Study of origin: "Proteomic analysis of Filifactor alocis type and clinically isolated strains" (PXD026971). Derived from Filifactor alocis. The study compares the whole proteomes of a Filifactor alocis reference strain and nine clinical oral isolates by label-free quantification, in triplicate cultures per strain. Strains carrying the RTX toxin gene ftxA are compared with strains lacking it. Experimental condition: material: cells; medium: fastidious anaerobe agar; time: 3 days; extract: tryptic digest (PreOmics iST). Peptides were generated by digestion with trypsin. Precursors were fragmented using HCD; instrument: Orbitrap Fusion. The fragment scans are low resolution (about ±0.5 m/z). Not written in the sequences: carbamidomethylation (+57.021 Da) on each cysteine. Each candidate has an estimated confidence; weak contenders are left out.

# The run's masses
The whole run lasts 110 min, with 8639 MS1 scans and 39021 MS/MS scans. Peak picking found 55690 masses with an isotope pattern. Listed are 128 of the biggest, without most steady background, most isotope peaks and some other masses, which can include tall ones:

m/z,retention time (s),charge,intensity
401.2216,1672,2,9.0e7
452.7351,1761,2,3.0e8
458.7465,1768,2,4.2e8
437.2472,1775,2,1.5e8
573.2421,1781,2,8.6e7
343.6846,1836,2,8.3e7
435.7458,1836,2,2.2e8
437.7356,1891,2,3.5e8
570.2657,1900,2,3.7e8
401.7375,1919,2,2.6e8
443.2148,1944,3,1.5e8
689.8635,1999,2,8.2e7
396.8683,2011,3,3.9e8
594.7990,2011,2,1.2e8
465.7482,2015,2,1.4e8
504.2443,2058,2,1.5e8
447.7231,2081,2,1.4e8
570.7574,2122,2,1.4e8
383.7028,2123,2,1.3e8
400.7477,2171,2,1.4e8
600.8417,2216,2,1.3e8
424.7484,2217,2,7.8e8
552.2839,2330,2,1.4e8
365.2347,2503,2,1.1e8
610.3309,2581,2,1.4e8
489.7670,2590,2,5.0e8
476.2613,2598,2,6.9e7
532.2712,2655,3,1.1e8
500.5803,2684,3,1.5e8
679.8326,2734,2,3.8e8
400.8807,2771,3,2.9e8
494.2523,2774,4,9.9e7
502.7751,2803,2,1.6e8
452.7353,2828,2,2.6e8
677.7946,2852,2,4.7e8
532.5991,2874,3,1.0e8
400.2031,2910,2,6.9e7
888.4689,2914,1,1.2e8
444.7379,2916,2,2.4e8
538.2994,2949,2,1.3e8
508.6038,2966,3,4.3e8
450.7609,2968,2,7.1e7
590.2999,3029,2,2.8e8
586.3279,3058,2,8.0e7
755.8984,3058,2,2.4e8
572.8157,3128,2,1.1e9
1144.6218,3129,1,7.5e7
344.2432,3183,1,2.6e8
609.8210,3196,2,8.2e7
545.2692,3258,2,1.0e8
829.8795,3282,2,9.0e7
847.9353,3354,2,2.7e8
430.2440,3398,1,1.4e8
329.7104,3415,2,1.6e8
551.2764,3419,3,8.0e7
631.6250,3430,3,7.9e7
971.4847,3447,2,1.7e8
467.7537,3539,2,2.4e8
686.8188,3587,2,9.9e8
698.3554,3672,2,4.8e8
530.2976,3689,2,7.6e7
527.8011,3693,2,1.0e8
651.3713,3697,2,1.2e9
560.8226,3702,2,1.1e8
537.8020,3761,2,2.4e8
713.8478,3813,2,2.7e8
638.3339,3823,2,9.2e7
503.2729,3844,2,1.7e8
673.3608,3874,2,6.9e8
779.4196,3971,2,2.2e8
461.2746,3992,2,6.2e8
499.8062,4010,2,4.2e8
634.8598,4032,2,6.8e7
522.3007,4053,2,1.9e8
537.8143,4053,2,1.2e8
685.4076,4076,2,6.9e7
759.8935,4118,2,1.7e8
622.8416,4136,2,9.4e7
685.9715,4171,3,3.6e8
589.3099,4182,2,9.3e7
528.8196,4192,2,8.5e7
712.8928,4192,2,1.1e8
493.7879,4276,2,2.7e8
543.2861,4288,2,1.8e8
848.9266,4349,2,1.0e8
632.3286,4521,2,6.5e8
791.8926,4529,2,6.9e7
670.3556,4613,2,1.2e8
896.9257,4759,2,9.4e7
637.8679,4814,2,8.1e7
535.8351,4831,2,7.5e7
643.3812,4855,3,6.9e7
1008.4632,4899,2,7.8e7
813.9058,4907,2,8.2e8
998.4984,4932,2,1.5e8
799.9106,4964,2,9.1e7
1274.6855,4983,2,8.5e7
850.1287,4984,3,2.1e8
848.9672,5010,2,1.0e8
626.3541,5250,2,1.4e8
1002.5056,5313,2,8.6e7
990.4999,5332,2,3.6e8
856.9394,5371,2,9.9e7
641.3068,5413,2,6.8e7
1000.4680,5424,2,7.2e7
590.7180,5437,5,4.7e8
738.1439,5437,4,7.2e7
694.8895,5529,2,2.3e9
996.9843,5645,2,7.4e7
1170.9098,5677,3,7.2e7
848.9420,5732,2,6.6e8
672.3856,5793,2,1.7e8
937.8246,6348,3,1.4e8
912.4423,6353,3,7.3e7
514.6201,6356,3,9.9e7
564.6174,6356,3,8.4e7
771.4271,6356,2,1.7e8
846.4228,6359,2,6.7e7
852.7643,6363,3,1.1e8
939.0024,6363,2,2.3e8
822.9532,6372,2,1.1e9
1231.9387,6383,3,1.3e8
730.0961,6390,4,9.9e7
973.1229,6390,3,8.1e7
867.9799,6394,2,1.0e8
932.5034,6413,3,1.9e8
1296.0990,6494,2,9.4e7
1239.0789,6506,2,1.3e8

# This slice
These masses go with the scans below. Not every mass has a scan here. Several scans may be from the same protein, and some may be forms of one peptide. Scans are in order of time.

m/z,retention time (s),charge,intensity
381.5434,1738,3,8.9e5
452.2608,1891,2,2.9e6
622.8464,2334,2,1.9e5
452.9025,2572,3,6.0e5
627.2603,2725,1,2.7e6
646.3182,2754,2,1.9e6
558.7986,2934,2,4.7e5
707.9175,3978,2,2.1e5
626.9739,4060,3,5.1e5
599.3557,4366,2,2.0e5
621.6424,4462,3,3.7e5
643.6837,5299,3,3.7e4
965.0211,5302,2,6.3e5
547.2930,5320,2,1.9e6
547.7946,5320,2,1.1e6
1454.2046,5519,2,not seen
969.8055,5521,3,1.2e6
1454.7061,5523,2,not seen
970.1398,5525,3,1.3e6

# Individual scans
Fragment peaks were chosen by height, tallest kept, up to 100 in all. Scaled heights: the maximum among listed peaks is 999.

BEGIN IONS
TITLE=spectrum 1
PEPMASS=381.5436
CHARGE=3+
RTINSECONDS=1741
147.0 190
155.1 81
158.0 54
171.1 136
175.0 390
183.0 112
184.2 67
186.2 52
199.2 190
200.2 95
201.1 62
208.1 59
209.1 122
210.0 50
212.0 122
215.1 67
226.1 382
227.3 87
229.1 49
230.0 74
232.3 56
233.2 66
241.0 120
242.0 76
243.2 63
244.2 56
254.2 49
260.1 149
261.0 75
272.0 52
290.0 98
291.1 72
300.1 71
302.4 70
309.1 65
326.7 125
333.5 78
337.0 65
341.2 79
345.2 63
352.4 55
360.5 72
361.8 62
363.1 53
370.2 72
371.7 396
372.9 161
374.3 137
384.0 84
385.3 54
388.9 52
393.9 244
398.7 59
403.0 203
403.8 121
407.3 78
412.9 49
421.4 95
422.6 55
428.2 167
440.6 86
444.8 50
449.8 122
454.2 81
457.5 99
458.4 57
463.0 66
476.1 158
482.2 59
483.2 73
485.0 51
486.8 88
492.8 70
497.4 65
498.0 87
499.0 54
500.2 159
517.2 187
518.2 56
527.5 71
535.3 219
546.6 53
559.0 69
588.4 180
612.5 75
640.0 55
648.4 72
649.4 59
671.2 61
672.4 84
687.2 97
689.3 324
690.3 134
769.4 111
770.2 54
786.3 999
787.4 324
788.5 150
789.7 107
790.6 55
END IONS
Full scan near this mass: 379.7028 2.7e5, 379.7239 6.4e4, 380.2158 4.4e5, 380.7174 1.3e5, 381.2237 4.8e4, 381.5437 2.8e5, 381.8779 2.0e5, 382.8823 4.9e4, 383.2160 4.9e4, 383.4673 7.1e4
Best hit: IDKPTANIDR
Conf.: very likely
Matched peaks:
175.0	y1
229.1	b2
290.0	y2
393.9	y7++
403.0	y3
454.2	b4
500.2	y4-NH3
517.2	y4
518.2	y4 M+1
588.4	y5
689.3	y6
690.3	y6 M+1
786.3	y7
787.4	y7 M+1

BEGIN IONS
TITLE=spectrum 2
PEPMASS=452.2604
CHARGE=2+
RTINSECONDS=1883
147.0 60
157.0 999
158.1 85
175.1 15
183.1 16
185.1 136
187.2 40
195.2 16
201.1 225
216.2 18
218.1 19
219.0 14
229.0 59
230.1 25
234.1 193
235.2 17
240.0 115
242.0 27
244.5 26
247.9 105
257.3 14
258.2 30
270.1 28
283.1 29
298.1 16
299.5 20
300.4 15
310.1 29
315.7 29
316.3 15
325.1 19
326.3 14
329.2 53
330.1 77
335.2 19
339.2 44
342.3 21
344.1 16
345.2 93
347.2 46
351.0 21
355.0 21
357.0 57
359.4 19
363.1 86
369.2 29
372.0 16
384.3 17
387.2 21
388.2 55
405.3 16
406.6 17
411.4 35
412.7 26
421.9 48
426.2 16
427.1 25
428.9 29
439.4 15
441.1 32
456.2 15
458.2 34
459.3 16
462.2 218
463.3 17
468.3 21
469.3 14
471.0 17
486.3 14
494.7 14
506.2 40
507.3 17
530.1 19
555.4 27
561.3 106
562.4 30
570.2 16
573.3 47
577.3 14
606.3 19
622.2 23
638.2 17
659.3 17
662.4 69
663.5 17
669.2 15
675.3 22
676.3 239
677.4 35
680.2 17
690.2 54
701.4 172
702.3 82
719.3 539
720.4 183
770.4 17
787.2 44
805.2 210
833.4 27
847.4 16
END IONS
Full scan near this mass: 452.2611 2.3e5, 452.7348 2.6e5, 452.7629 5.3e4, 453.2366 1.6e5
Best hit: AIGTVVESK
Conf.: near certain
Matched peaks:
147.0	y1
157.0	a2
185.1	b2
234.1	y2
242.0	b3
345.2	y3-H2O
363.1	y3
462.2	y4
463.3	y4 M+1
561.3	y5
562.4	y5 M+1
662.4	y6
663.5	y6 M+1
701.4	y7-H2O
719.3	y7
720.4	y7 M+1

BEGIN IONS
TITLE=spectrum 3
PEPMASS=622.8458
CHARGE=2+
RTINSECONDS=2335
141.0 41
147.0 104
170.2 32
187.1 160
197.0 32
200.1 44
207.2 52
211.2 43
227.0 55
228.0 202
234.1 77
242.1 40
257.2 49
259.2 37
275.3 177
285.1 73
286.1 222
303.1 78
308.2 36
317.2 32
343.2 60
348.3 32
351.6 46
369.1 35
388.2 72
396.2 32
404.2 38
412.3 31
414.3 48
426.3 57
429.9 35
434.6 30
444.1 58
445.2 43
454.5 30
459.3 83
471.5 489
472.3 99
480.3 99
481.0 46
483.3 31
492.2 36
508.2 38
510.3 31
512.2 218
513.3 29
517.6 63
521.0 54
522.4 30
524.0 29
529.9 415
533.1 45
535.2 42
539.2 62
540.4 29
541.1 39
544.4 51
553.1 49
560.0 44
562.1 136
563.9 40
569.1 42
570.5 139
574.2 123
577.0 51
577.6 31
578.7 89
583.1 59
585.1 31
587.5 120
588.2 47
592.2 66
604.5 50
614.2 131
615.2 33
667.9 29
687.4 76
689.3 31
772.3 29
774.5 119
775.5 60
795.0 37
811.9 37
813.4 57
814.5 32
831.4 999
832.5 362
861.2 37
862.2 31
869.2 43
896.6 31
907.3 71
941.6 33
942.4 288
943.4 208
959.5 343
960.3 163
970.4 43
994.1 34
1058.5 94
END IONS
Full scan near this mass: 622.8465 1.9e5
Best hit: ADVQGSIDAIKK
Conf.: near certain
Matched peaks:
147.0	y1
187.1	b2
275.3	y2
286.1	b3
388.2	y3
396.2	b4-H2O
414.3	b4
459.3	y4
471.5	b5 or y9-H2O++
480.3	y9++
529.9	y10++
574.2	y5
587.5	y11++
614.2	precursor-H2O++
687.4	y6
774.5	y7
775.5	y7 M+1
831.4	y8
832.5	y8 M+1
941.6	y9-H2O
942.4	y9-NH3 or a10
959.5	y9
960.3	y9 M+1
970.4	b10
1058.5	y10

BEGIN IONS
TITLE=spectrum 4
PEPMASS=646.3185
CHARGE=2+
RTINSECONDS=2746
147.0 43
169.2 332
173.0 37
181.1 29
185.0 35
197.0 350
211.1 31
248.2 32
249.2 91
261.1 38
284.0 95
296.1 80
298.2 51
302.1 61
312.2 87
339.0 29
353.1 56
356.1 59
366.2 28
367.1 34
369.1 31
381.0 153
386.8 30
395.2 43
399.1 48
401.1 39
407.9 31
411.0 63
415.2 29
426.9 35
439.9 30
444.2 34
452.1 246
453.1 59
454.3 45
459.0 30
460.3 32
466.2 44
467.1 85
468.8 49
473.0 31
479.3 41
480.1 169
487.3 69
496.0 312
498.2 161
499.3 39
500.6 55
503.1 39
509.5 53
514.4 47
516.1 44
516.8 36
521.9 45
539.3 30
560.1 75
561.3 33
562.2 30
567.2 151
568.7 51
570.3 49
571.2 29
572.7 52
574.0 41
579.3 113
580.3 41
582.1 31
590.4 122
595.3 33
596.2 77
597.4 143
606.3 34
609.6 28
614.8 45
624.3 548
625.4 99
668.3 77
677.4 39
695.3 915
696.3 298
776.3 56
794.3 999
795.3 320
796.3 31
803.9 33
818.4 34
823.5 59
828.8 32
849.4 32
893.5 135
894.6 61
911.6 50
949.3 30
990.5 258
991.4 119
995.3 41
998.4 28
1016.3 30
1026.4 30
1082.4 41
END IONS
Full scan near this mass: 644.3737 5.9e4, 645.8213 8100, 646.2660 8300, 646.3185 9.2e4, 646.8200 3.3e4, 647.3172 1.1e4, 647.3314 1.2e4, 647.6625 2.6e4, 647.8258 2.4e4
Best hit: EGDPVVAGTAYGR
Conf.: near certain
Matched peaks:
284.0	b3-H2O
302.1	b3
381.0	b4-H2O
395.2	y3
399.1	b4
466.2	y4
480.1	b5-H2O
496.0	y10++
498.2	b5
499.3	b5 M+1
567.2	y5
579.3	b6-H2O
580.3	b6-H2O M+1
597.4	b6
606.3	y6-H2O
624.3	y6
625.4	y6 M+1
668.3	b7
677.4	y7-H2O
695.3	y7
696.3	y7 M+1
776.3	y8-H2O
794.3	y8
795.3	y8 M+1
893.5	y9
894.6	y9 M+1
990.5	y10
991.4	y10 M+1

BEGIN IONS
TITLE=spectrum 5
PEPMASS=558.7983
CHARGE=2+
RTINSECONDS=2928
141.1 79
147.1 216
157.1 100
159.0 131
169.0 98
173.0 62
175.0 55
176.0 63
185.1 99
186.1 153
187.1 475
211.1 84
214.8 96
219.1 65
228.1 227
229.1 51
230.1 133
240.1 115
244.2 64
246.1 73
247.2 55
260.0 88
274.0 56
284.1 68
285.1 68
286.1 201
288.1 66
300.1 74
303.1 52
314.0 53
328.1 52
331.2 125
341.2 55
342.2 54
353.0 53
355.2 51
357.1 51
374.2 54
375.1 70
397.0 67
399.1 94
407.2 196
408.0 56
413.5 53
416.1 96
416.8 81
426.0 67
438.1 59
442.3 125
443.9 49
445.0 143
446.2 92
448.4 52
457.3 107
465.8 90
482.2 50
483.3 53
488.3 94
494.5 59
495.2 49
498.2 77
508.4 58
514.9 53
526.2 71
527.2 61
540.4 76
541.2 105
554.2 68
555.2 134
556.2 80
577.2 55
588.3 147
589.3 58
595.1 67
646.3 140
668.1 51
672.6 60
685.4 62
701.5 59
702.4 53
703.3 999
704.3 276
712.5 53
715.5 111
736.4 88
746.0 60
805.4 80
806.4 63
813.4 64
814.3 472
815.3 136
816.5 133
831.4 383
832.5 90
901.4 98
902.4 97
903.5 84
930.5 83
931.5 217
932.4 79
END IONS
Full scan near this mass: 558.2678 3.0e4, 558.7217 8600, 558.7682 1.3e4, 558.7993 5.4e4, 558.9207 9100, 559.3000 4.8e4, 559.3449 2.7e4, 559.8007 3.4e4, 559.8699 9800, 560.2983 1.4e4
Relative to scan 3, the neutral mass is about 128.10 Da lighter. The peaks in common include that scan's b2, b3 and y1. Moved by the same mass: that scan's y4 to 331.2 (y3 here), y5 to 446.2 (y4 here), y7 to 646.3 (y6 here), y8 to 703.3 (y7 here), y9 to 831.4 (y8 here).
Best hit: ADVQGSIDAIK
Conf.: very likely
Matched peaks:
147.1	y1
159.0	a2
169.0	b2-H2O
187.1	b2
286.1	b3
331.2	y3
416.1	y8++
446.2	y4
465.8	y9++
541.2	b6-NH3
646.3	y6
685.4	y7-H2O
703.3	y7
704.3	y7 M+1
813.4	y8-H2O
814.3	y8-NH3
815.3	y8-NH3 M+1
831.4	y8
832.5	y8 M+1
930.5	y9

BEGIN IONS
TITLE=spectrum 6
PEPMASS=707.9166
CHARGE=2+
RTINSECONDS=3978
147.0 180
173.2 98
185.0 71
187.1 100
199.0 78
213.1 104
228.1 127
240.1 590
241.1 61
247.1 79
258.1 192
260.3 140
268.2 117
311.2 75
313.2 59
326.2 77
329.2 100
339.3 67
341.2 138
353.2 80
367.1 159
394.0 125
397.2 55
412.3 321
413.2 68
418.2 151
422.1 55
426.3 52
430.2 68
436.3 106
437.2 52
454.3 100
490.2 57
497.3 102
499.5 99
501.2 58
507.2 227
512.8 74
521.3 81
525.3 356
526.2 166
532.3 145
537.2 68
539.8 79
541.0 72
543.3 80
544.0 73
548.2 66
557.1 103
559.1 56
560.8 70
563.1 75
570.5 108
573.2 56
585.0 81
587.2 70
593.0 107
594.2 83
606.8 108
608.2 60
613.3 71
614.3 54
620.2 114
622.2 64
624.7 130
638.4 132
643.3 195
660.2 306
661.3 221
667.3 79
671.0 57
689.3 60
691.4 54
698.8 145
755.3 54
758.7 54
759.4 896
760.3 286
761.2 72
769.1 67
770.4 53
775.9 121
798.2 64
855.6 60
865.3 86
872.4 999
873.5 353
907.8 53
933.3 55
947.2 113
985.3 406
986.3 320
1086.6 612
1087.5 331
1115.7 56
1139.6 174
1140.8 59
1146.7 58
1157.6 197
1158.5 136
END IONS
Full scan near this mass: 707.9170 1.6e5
Best hit: GTVATLIVQNGTLK
Conf.: near certain
Matched peaks:
147.0	y1
240.1	b3-H2O
258.1	b3
311.2	b4-H2O
329.2	b4
412.3	b5-H2O
418.2	y4
430.2	b5
525.3	b6-H2O
526.2	b6-H2O M+1
532.3	y5
543.3	b6
638.4	b7-H2O
643.3	y6-NH3
660.2	y6
698.8	precursor-H2O++
755.3	b8
759.4	y7
760.3	y7 M+1
872.4	y8
873.5	y8 M+1
1086.6	y10
1087.5	y10 M+1
1139.6	y11-H2O
1140.8	y11-H2O M+1
1157.6	y11
1158.5	y11 M+1

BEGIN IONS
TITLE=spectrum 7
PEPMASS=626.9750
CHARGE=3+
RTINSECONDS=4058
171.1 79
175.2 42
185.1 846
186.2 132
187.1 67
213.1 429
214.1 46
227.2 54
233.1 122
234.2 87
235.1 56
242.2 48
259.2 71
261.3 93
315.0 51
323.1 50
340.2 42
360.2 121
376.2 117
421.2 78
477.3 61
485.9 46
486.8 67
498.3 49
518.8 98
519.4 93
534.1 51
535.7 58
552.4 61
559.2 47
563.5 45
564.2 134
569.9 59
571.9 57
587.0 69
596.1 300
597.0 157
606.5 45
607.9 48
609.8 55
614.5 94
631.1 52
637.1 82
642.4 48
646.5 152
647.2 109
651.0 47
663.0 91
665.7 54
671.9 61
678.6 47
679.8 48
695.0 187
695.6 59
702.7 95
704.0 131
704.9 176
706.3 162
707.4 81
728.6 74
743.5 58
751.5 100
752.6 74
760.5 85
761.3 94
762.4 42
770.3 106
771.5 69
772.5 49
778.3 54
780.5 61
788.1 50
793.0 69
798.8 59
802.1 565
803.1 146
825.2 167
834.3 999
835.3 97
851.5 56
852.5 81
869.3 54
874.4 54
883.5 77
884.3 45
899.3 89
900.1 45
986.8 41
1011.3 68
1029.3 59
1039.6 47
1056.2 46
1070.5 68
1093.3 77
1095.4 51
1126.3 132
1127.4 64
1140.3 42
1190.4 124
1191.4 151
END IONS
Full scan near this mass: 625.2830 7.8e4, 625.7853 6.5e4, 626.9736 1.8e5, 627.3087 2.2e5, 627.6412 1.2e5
Best hit: IVFLDTPGHEAFTEM(ox)R
Conf.: near certain
Matched peaks:
175.2	y1
185.1	a2
213.1	b2
360.2	b3
518.8	y8++
596.1	y10++
646.5	y11++
695.0	y12-H2O++
704.0	y12++
751.5	y13-H2O++
760.5	y13++
770.3	y6
771.5	y6 M+1
834.3	y14++
883.5	y15++
899.3	y7
900.1	y7 M+1
1093.3	y9
1190.4	y10

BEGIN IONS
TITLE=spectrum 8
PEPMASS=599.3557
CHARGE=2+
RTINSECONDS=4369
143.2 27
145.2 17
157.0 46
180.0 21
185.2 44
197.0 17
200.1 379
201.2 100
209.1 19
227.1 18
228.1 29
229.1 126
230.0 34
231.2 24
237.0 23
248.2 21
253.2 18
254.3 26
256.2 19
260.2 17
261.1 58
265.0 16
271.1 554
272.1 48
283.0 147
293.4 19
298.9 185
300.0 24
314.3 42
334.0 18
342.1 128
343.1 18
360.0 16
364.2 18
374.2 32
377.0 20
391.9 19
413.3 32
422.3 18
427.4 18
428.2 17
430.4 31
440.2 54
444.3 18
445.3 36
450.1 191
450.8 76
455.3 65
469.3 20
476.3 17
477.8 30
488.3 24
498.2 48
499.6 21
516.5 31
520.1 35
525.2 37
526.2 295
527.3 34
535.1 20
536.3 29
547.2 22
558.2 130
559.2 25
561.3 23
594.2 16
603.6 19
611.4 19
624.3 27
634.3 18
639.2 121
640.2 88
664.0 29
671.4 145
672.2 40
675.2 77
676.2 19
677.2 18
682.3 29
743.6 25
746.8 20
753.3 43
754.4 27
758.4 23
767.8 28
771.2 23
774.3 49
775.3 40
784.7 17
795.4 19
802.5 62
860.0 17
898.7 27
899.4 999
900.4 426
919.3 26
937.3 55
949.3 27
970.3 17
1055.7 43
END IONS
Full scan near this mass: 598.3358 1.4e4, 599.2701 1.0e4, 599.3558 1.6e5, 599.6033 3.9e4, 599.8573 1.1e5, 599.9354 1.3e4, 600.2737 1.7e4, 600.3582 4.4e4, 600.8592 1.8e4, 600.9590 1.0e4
Best hit: AAGVPMIIAINK
Conf.: near certain
Matched peaks:
200.1	b3
261.1	y2
271.1	a4
298.9	b4
374.2	y3
445.3	y4
450.1	y8++
558.2	y5
559.2	y5 M+1
671.4	y6
672.2	y6 M+1
753.3	b8
754.4	b8 M+1
802.5	y7
899.4	y8
900.4	y8 M+1
937.3	b10

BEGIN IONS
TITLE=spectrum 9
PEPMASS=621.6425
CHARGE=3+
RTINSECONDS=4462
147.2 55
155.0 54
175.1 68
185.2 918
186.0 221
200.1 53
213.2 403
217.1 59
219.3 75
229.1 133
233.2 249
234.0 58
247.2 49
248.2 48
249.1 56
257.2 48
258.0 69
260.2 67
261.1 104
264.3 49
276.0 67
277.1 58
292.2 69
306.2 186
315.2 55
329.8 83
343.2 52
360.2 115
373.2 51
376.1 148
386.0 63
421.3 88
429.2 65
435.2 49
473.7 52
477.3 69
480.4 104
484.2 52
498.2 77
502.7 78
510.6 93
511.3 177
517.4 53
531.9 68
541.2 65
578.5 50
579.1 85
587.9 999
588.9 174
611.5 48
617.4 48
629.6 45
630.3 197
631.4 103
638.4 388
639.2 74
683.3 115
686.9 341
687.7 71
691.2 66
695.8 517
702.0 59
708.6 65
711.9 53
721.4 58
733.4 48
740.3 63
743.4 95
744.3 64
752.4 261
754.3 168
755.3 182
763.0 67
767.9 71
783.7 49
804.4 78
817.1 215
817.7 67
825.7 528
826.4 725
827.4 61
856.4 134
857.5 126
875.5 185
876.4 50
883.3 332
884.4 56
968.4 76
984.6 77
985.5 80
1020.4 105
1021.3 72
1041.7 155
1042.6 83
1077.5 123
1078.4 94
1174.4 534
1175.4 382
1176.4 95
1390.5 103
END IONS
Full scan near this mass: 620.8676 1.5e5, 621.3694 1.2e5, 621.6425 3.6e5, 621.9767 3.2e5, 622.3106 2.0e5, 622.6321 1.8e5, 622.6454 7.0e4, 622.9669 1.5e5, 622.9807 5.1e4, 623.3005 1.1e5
Relative to scan 7, this peptide measures about 16.00 Da lighter. The peaks in common include scan 7's b2, b3 and y1. Shifted by that mass, divided by the ion's charge: that scan's y6 to 754.3, y7 to 883.3, y8++ to 510.6, y9 to 1077.5, y10 to 1174.4.
Best hit: IVFLDTPGHEAFTEMR
Conf.: near certain
Matched peaks:
175.1	y1
185.2	a2
213.2	b2
306.2	y2
360.2	b3
435.2	y3
510.6	y8++
587.9	y10++
638.4	y11++
683.3	y5
686.9	y12-H2O++
695.8	y12++
743.4	y13-H2O++
752.4	y13++
754.3	y6
817.1	y14-H2O++
825.7	y14++
875.5	y15++
883.3	y7
884.4	y7 M+1
1020.4	y8
1021.3	y8 M+1
1077.5	y9
1078.4	y9 M+1
1174.4	y10
1175.4	y10 M+1
1390.5	y12

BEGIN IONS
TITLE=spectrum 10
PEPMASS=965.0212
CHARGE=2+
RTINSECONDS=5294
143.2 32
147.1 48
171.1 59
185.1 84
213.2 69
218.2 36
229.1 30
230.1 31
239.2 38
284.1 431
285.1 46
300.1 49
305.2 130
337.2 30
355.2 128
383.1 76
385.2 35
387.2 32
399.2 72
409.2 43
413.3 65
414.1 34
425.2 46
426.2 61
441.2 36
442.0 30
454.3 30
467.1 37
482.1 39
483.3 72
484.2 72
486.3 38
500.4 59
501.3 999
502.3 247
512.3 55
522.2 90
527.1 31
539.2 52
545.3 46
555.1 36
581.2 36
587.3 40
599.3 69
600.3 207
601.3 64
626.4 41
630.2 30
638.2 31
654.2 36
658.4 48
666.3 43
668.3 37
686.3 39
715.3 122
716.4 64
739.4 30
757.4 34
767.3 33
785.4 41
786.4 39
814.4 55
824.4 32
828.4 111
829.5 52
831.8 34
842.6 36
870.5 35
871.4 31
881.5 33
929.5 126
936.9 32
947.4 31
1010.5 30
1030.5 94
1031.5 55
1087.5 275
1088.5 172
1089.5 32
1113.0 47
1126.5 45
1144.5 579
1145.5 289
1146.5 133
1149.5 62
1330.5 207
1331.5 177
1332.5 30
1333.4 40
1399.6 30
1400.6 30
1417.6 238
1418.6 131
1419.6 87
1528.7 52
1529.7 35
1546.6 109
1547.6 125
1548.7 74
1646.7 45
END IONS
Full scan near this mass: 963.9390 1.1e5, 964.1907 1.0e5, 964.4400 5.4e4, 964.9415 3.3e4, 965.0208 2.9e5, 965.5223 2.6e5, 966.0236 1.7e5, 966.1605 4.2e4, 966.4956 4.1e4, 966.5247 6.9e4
Best hit: GILVESWGGTTIDVPVSAK
Conf.: near certain
Matched peaks:
143.2	a2
147.1	y1
171.1	b2
218.2	y2
284.1	b3
305.2	y3
355.2	a4
383.1	b4
387.2	y4-NH3
483.3	y5-H2O
501.3	y5
502.3	y5 M+1
512.3	b5
581.2	b6-H2O
599.3	b6
600.3	y6
601.3	y6 M+1
715.3	y7
716.4	y7 M+1
757.4	a7
767.3	b7-H2O
785.4	b7
814.4	a8
824.4	b8-H2O
828.4	y8
829.5	y8 M+1
929.5	y9
1030.5	y10
1031.5	y10 M+1
1087.5	y11
1088.5	y11 M+1
1126.5	y12-H2O
1144.5	y12
1145.5	y12 M+1
1330.5	y13
1331.5	y13 M+1
1399.6	y14-H2O
1417.6	y14
1418.6	y14 M+1
1528.7	y15-H2O
1546.6	y15
1547.6	y15 M+1

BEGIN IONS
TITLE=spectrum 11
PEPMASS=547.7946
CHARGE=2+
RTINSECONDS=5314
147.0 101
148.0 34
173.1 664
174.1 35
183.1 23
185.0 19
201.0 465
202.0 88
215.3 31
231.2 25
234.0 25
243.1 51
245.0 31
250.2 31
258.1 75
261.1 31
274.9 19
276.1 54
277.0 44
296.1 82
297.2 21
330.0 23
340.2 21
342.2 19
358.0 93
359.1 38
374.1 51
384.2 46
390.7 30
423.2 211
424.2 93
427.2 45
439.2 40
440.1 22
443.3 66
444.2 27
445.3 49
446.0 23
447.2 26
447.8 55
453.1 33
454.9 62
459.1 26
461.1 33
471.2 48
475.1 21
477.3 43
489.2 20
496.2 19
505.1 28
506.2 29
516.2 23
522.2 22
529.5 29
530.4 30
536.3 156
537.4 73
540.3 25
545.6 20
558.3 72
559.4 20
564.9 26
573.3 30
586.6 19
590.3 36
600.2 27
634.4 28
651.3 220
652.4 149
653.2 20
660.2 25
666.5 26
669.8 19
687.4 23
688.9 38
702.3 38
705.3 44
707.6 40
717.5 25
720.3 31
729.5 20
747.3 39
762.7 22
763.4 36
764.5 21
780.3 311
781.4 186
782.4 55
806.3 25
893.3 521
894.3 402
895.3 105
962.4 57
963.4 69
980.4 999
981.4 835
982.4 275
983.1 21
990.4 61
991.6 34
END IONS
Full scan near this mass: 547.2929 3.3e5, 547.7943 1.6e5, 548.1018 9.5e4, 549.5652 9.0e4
Best hit: ISLEDLFEK selected as M+1
Conf.: near certain
Matched peaks:
147.0	y1
173.1	a2
183.1	b2-H2O
201.0	b2
258.1	y2-H2O
276.1	y2
296.1	b3-H2O
423.2	y3
536.3	y4
537.4	y4 M+1
558.3	b5
559.4	b5 M+1
651.3	y5
780.3	y6
781.4	y6 M+1
893.3	y7
962.4	y8-H2O
963.4	y8-NH3
980.4	y8

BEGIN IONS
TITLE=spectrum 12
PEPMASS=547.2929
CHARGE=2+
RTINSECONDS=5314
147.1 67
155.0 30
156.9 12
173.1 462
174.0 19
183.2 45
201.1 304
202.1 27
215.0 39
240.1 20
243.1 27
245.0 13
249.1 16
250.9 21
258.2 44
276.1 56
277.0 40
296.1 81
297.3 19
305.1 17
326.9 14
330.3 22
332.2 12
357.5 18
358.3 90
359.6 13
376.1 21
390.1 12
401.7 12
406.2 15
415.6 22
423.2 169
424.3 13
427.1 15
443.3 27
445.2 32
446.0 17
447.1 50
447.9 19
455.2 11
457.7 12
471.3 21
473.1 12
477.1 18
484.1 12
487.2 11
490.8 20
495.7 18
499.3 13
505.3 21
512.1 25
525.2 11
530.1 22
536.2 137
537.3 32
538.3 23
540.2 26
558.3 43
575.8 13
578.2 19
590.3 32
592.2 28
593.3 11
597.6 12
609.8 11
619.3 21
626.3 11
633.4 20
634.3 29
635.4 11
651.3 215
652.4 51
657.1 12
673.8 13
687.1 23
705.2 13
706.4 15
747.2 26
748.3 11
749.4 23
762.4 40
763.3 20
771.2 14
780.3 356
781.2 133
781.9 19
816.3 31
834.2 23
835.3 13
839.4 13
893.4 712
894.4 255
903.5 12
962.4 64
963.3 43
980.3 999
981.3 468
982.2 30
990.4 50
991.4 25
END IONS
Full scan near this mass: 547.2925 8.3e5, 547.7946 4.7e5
Best hit: ISLEDLFEK
Conf.: near certain
Matched peaks:
147.1	y1
173.1	a2
183.2	b2-H2O
201.1	b2
258.2	y2-H2O
276.1	y2
296.1	b3-H2O
423.2	y3
424.3	y3 M+1
443.3	b4
536.2	y4
537.3	y4 M+1
540.2	b5-H2O
558.3	b5
634.3	y5-NH3
635.4	y5-NH3 M+1
651.3	y5
652.4	y5 M+1
762.4	y6-H2O
780.3	y6
781.2	y6 M+1
893.4	y7
894.4	y7 M+1
962.4	y8-H2O
963.3	y8-H2O M+1
980.3	y8
981.3	y8 M+1

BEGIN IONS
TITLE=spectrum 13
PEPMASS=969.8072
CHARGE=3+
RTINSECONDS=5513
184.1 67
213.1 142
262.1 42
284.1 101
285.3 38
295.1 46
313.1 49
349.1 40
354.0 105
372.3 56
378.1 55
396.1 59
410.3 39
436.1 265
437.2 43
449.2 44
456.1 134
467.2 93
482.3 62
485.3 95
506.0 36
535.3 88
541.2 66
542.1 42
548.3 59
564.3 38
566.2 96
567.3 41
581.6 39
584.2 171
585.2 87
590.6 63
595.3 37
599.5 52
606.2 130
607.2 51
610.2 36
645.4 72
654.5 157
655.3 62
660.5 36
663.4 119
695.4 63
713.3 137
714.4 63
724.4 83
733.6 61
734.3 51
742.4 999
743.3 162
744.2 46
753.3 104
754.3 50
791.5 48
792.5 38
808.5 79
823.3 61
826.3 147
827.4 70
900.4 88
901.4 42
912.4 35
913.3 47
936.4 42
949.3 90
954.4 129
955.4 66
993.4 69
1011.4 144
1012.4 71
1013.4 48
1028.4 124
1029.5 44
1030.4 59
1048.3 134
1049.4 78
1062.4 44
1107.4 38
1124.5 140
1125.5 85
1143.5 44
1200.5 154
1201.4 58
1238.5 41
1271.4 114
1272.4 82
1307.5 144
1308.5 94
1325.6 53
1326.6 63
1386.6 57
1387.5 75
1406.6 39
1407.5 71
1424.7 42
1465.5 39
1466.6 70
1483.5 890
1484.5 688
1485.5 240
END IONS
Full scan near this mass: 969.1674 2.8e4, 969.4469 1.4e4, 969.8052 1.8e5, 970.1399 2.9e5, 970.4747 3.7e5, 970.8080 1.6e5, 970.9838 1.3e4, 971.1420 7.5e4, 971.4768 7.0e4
Best hit: AGPSTAVEIQGLNSVPDAGDQFFAVSSDK
Conf.: near certain
Matched peaks:
262.1	y2
295.1	b4-H2O
313.1	b4
349.1	y3
396.1	b5-H2O
436.1	y4
437.2	y4 M+1
485.3	b6
535.3	y5
566.2	b7-H2O
567.3	b7-H2O M+1
584.2	b7
585.2	b7 M+1
606.2	y6
607.2	y6 M+1
654.5	b14-H2O++
663.4	b14++
713.3	b8
714.4	b8 M+1
742.4	y14++
753.3	y7
754.3	y7 M+1
826.3	b9
827.4	b9 M+1
900.4	y8
901.4	y8 M+1
936.4	b10-H2O
949.3	y18++
954.4	b10
955.4	b10 M+1
993.4	b11-H2O
1011.4	b11
1012.4	b11 M+1
1028.4	y9
1029.5	y9 M+1
1124.5	b12
1125.5	b12 M+1
1143.5	y10
1200.5	y11
1201.4	y11 M+1
1238.5	b13
1271.4	y12
1272.4	y12 M+1
1307.5	b14-H2O
1308.5	b14-H2O M+1
1325.6	b14
1386.6	y13
1406.6	b15-H2O
1424.7	b15
1465.5	y14-H2O
1466.6	y14-NH3
1483.5	y14
1484.5	y14 M+1

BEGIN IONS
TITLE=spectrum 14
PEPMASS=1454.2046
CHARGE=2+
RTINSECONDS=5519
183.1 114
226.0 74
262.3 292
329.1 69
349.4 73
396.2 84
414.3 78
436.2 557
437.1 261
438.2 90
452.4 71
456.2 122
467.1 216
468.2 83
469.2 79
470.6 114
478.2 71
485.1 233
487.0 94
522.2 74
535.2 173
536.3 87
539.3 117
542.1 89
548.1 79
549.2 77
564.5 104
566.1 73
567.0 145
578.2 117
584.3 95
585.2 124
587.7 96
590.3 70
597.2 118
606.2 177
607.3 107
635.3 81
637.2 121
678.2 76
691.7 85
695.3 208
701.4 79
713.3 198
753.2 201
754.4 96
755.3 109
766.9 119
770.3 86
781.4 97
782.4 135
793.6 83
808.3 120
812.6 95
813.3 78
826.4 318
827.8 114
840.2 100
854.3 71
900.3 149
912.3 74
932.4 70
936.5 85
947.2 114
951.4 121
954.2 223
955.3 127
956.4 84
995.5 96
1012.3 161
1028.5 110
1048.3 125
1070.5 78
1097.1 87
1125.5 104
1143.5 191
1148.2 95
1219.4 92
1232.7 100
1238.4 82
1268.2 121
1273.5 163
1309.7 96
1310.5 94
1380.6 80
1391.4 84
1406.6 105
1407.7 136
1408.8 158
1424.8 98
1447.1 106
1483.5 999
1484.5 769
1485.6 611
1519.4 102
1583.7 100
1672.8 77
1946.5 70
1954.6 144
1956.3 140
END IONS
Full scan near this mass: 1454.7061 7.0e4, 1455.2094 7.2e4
Same neutral mass as scan 13, in a different charge state and at about the same time. Recurring here: that scan's y4, y5, y6, y7, y8, y9, y10 and y14.
Best hit: AGPSTAVEIQGLNSVPDAGDQFFAVSSDK
Conf.: near certain
Matched peaks:
226.0	b3
262.3	y2
349.4	y3
396.2	b5-H2O
414.3	b5
436.2	y4
467.1	b6-H2O
468.2	b6-H2O M+1
485.1	b6
535.2	y5
566.1	b7-H2O
584.3	b7
606.2	y6
695.3	b8-H2O
713.3	b8
753.2	y7
754.4	y7 M+1
808.3	b9-H2O
826.4	b9
900.3	y8
936.5	b10-H2O
954.2	b10
955.3	b10 M+1
1028.5	y9
1125.5	y10-H2O
1143.5	y10
1238.4	b13
1406.6	b15-H2O
1407.7	b15-NH3
1424.8	b15
1483.5	y14
1484.5	y14 M+1

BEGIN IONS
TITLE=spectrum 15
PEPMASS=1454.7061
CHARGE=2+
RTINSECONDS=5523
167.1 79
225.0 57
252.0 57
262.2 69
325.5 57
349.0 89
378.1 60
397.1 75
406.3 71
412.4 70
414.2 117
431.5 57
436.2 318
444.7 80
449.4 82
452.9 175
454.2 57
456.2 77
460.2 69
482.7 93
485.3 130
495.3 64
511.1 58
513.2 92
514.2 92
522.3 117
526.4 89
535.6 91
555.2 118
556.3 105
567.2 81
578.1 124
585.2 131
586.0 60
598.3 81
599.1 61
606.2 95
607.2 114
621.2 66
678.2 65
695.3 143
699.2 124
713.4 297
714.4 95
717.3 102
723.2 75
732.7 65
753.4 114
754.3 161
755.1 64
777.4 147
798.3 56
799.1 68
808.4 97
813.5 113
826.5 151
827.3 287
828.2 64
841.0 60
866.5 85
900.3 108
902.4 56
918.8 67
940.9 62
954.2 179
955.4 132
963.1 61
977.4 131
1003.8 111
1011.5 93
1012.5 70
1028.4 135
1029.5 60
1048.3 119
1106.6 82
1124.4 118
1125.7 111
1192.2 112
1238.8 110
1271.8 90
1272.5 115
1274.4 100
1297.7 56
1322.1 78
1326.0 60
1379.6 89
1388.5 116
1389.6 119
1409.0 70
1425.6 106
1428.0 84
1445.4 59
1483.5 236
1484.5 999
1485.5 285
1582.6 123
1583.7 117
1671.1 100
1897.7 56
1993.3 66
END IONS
Best hit: AGPSTAVEIQGLNSVPDAGDQFFAVSSDK selected as M+1
Conf.: very likely
Matched peaks:
262.2	y2
349.0	y3
397.1	b5-NH3
414.2	b5
436.2	y4
485.3	b6
606.2	y6
695.3	b8-H2O
713.4	b8
714.4	b8 M+1
753.4	y7
798.3	a9
808.4	b9-H2O
826.5	b9 or y16-H2O++
900.3	y8
954.2	b10
977.4	y19++
1011.5	b11
1012.5	b11 M+1
1028.4	y9
1029.5	y9 M+1
1106.6	b12-H2O
1124.4	b12
1238.8	b13 or y24-H2O++
1297.7	a14
1483.5	y14
1582.6	y15
1583.7	y15 M+1

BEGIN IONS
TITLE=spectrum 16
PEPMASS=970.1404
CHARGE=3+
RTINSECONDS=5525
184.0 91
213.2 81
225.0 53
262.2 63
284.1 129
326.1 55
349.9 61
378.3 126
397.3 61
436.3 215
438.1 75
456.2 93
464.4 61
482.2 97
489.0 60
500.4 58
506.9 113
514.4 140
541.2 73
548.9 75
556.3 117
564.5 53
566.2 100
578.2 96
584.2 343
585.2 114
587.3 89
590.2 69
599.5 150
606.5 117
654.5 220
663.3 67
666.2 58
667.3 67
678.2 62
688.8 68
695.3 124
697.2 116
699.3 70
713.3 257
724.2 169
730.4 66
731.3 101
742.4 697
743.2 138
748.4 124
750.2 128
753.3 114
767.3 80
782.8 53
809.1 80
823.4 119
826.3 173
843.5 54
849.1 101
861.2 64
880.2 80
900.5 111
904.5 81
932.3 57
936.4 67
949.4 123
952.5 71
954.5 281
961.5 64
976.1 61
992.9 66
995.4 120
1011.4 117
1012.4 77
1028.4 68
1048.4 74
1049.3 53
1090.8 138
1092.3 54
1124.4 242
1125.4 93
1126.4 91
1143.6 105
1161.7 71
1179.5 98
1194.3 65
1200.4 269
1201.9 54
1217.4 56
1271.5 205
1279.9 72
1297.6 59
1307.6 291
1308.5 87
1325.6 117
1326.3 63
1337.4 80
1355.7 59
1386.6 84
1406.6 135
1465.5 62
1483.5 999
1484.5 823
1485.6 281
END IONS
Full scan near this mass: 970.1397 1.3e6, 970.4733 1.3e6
Best hit: AGPSTAVEIQGLNSVPDAGDQFFAVSSDK selected as M+1
Conf.: near certain
Matched peaks:
262.2	y2
436.3	y4
566.2	b7-H2O
584.2	b7
585.2	b7 M+1
654.5	b14-H2O++
663.3	b14++
695.3	b8-H2O
713.3	b8
742.4	y14++
753.3	y7
782.8	y15-H2O++
826.3	b9
900.5	y8
936.4	b10-H2O
949.4	y18++
954.5	b10
995.4	b21-H2O++
1011.4	b11
1012.4	b11 M+1
1028.4	y9
1124.4	b12
1125.4	b12 M+1
1143.6	y10
1200.4	y11
1271.5	y12
1307.6	b14-H2O
1308.5	b14-H2O M+1
1325.6	b14
1386.6	y13
1483.5	y14
1484.5	y14 M+1

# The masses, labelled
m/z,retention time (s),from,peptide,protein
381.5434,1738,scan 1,IDKPTANIDR,infB
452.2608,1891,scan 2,AIGTVVESK,infB
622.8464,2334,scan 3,ADVQGSIDAIKK,infB
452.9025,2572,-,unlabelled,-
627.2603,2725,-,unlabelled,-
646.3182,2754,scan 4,EGDPVVAGTAYGR,infB
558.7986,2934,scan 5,ADVQGSIDAIK,infB
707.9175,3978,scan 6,GTVATLIVQNGTLK,infB
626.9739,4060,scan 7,IVFLDTPGHEAFTEM(ox)R,infB
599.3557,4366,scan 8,AAGVPMIIAINK,infB
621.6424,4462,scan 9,IVFLDTPGHEAFTEMR,infB
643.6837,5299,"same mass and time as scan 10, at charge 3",GILVESWGGTTIDVPVSAK,infB
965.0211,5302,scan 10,GILVESWGGTTIDVPVSAK,infB
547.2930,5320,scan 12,ISLEDLFEK,infB
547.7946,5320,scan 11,ISLEDLFEK selected as M+1,infB
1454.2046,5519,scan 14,AGPSTAVEIQGLNSVPDAGDQFFAVSSDK,infB
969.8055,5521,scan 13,AGPSTAVEIQGLNSVPDAGDQFFAVSSDK,infB
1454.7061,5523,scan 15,AGPSTAVEIQGLNSVPDAGDQFFAVSSDK selected as M+1,infB
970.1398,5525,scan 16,AGPSTAVEIQGLNSVPDAGDQFFAVSSDK selected as M+1,infB

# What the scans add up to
- Scans 1, 2, 3, 4, 5, 6, 7, 8, 9, 10, 11, 12, 13, 14, 15 and 16: 11 peptides of Translation initiation factor IF-2 (infB, D6GRX2). These scans cover residues 311-326, 359-380, 389-407, 436-444, 450-476, 491-519, 543-551 and 566-577 of its 759 residues.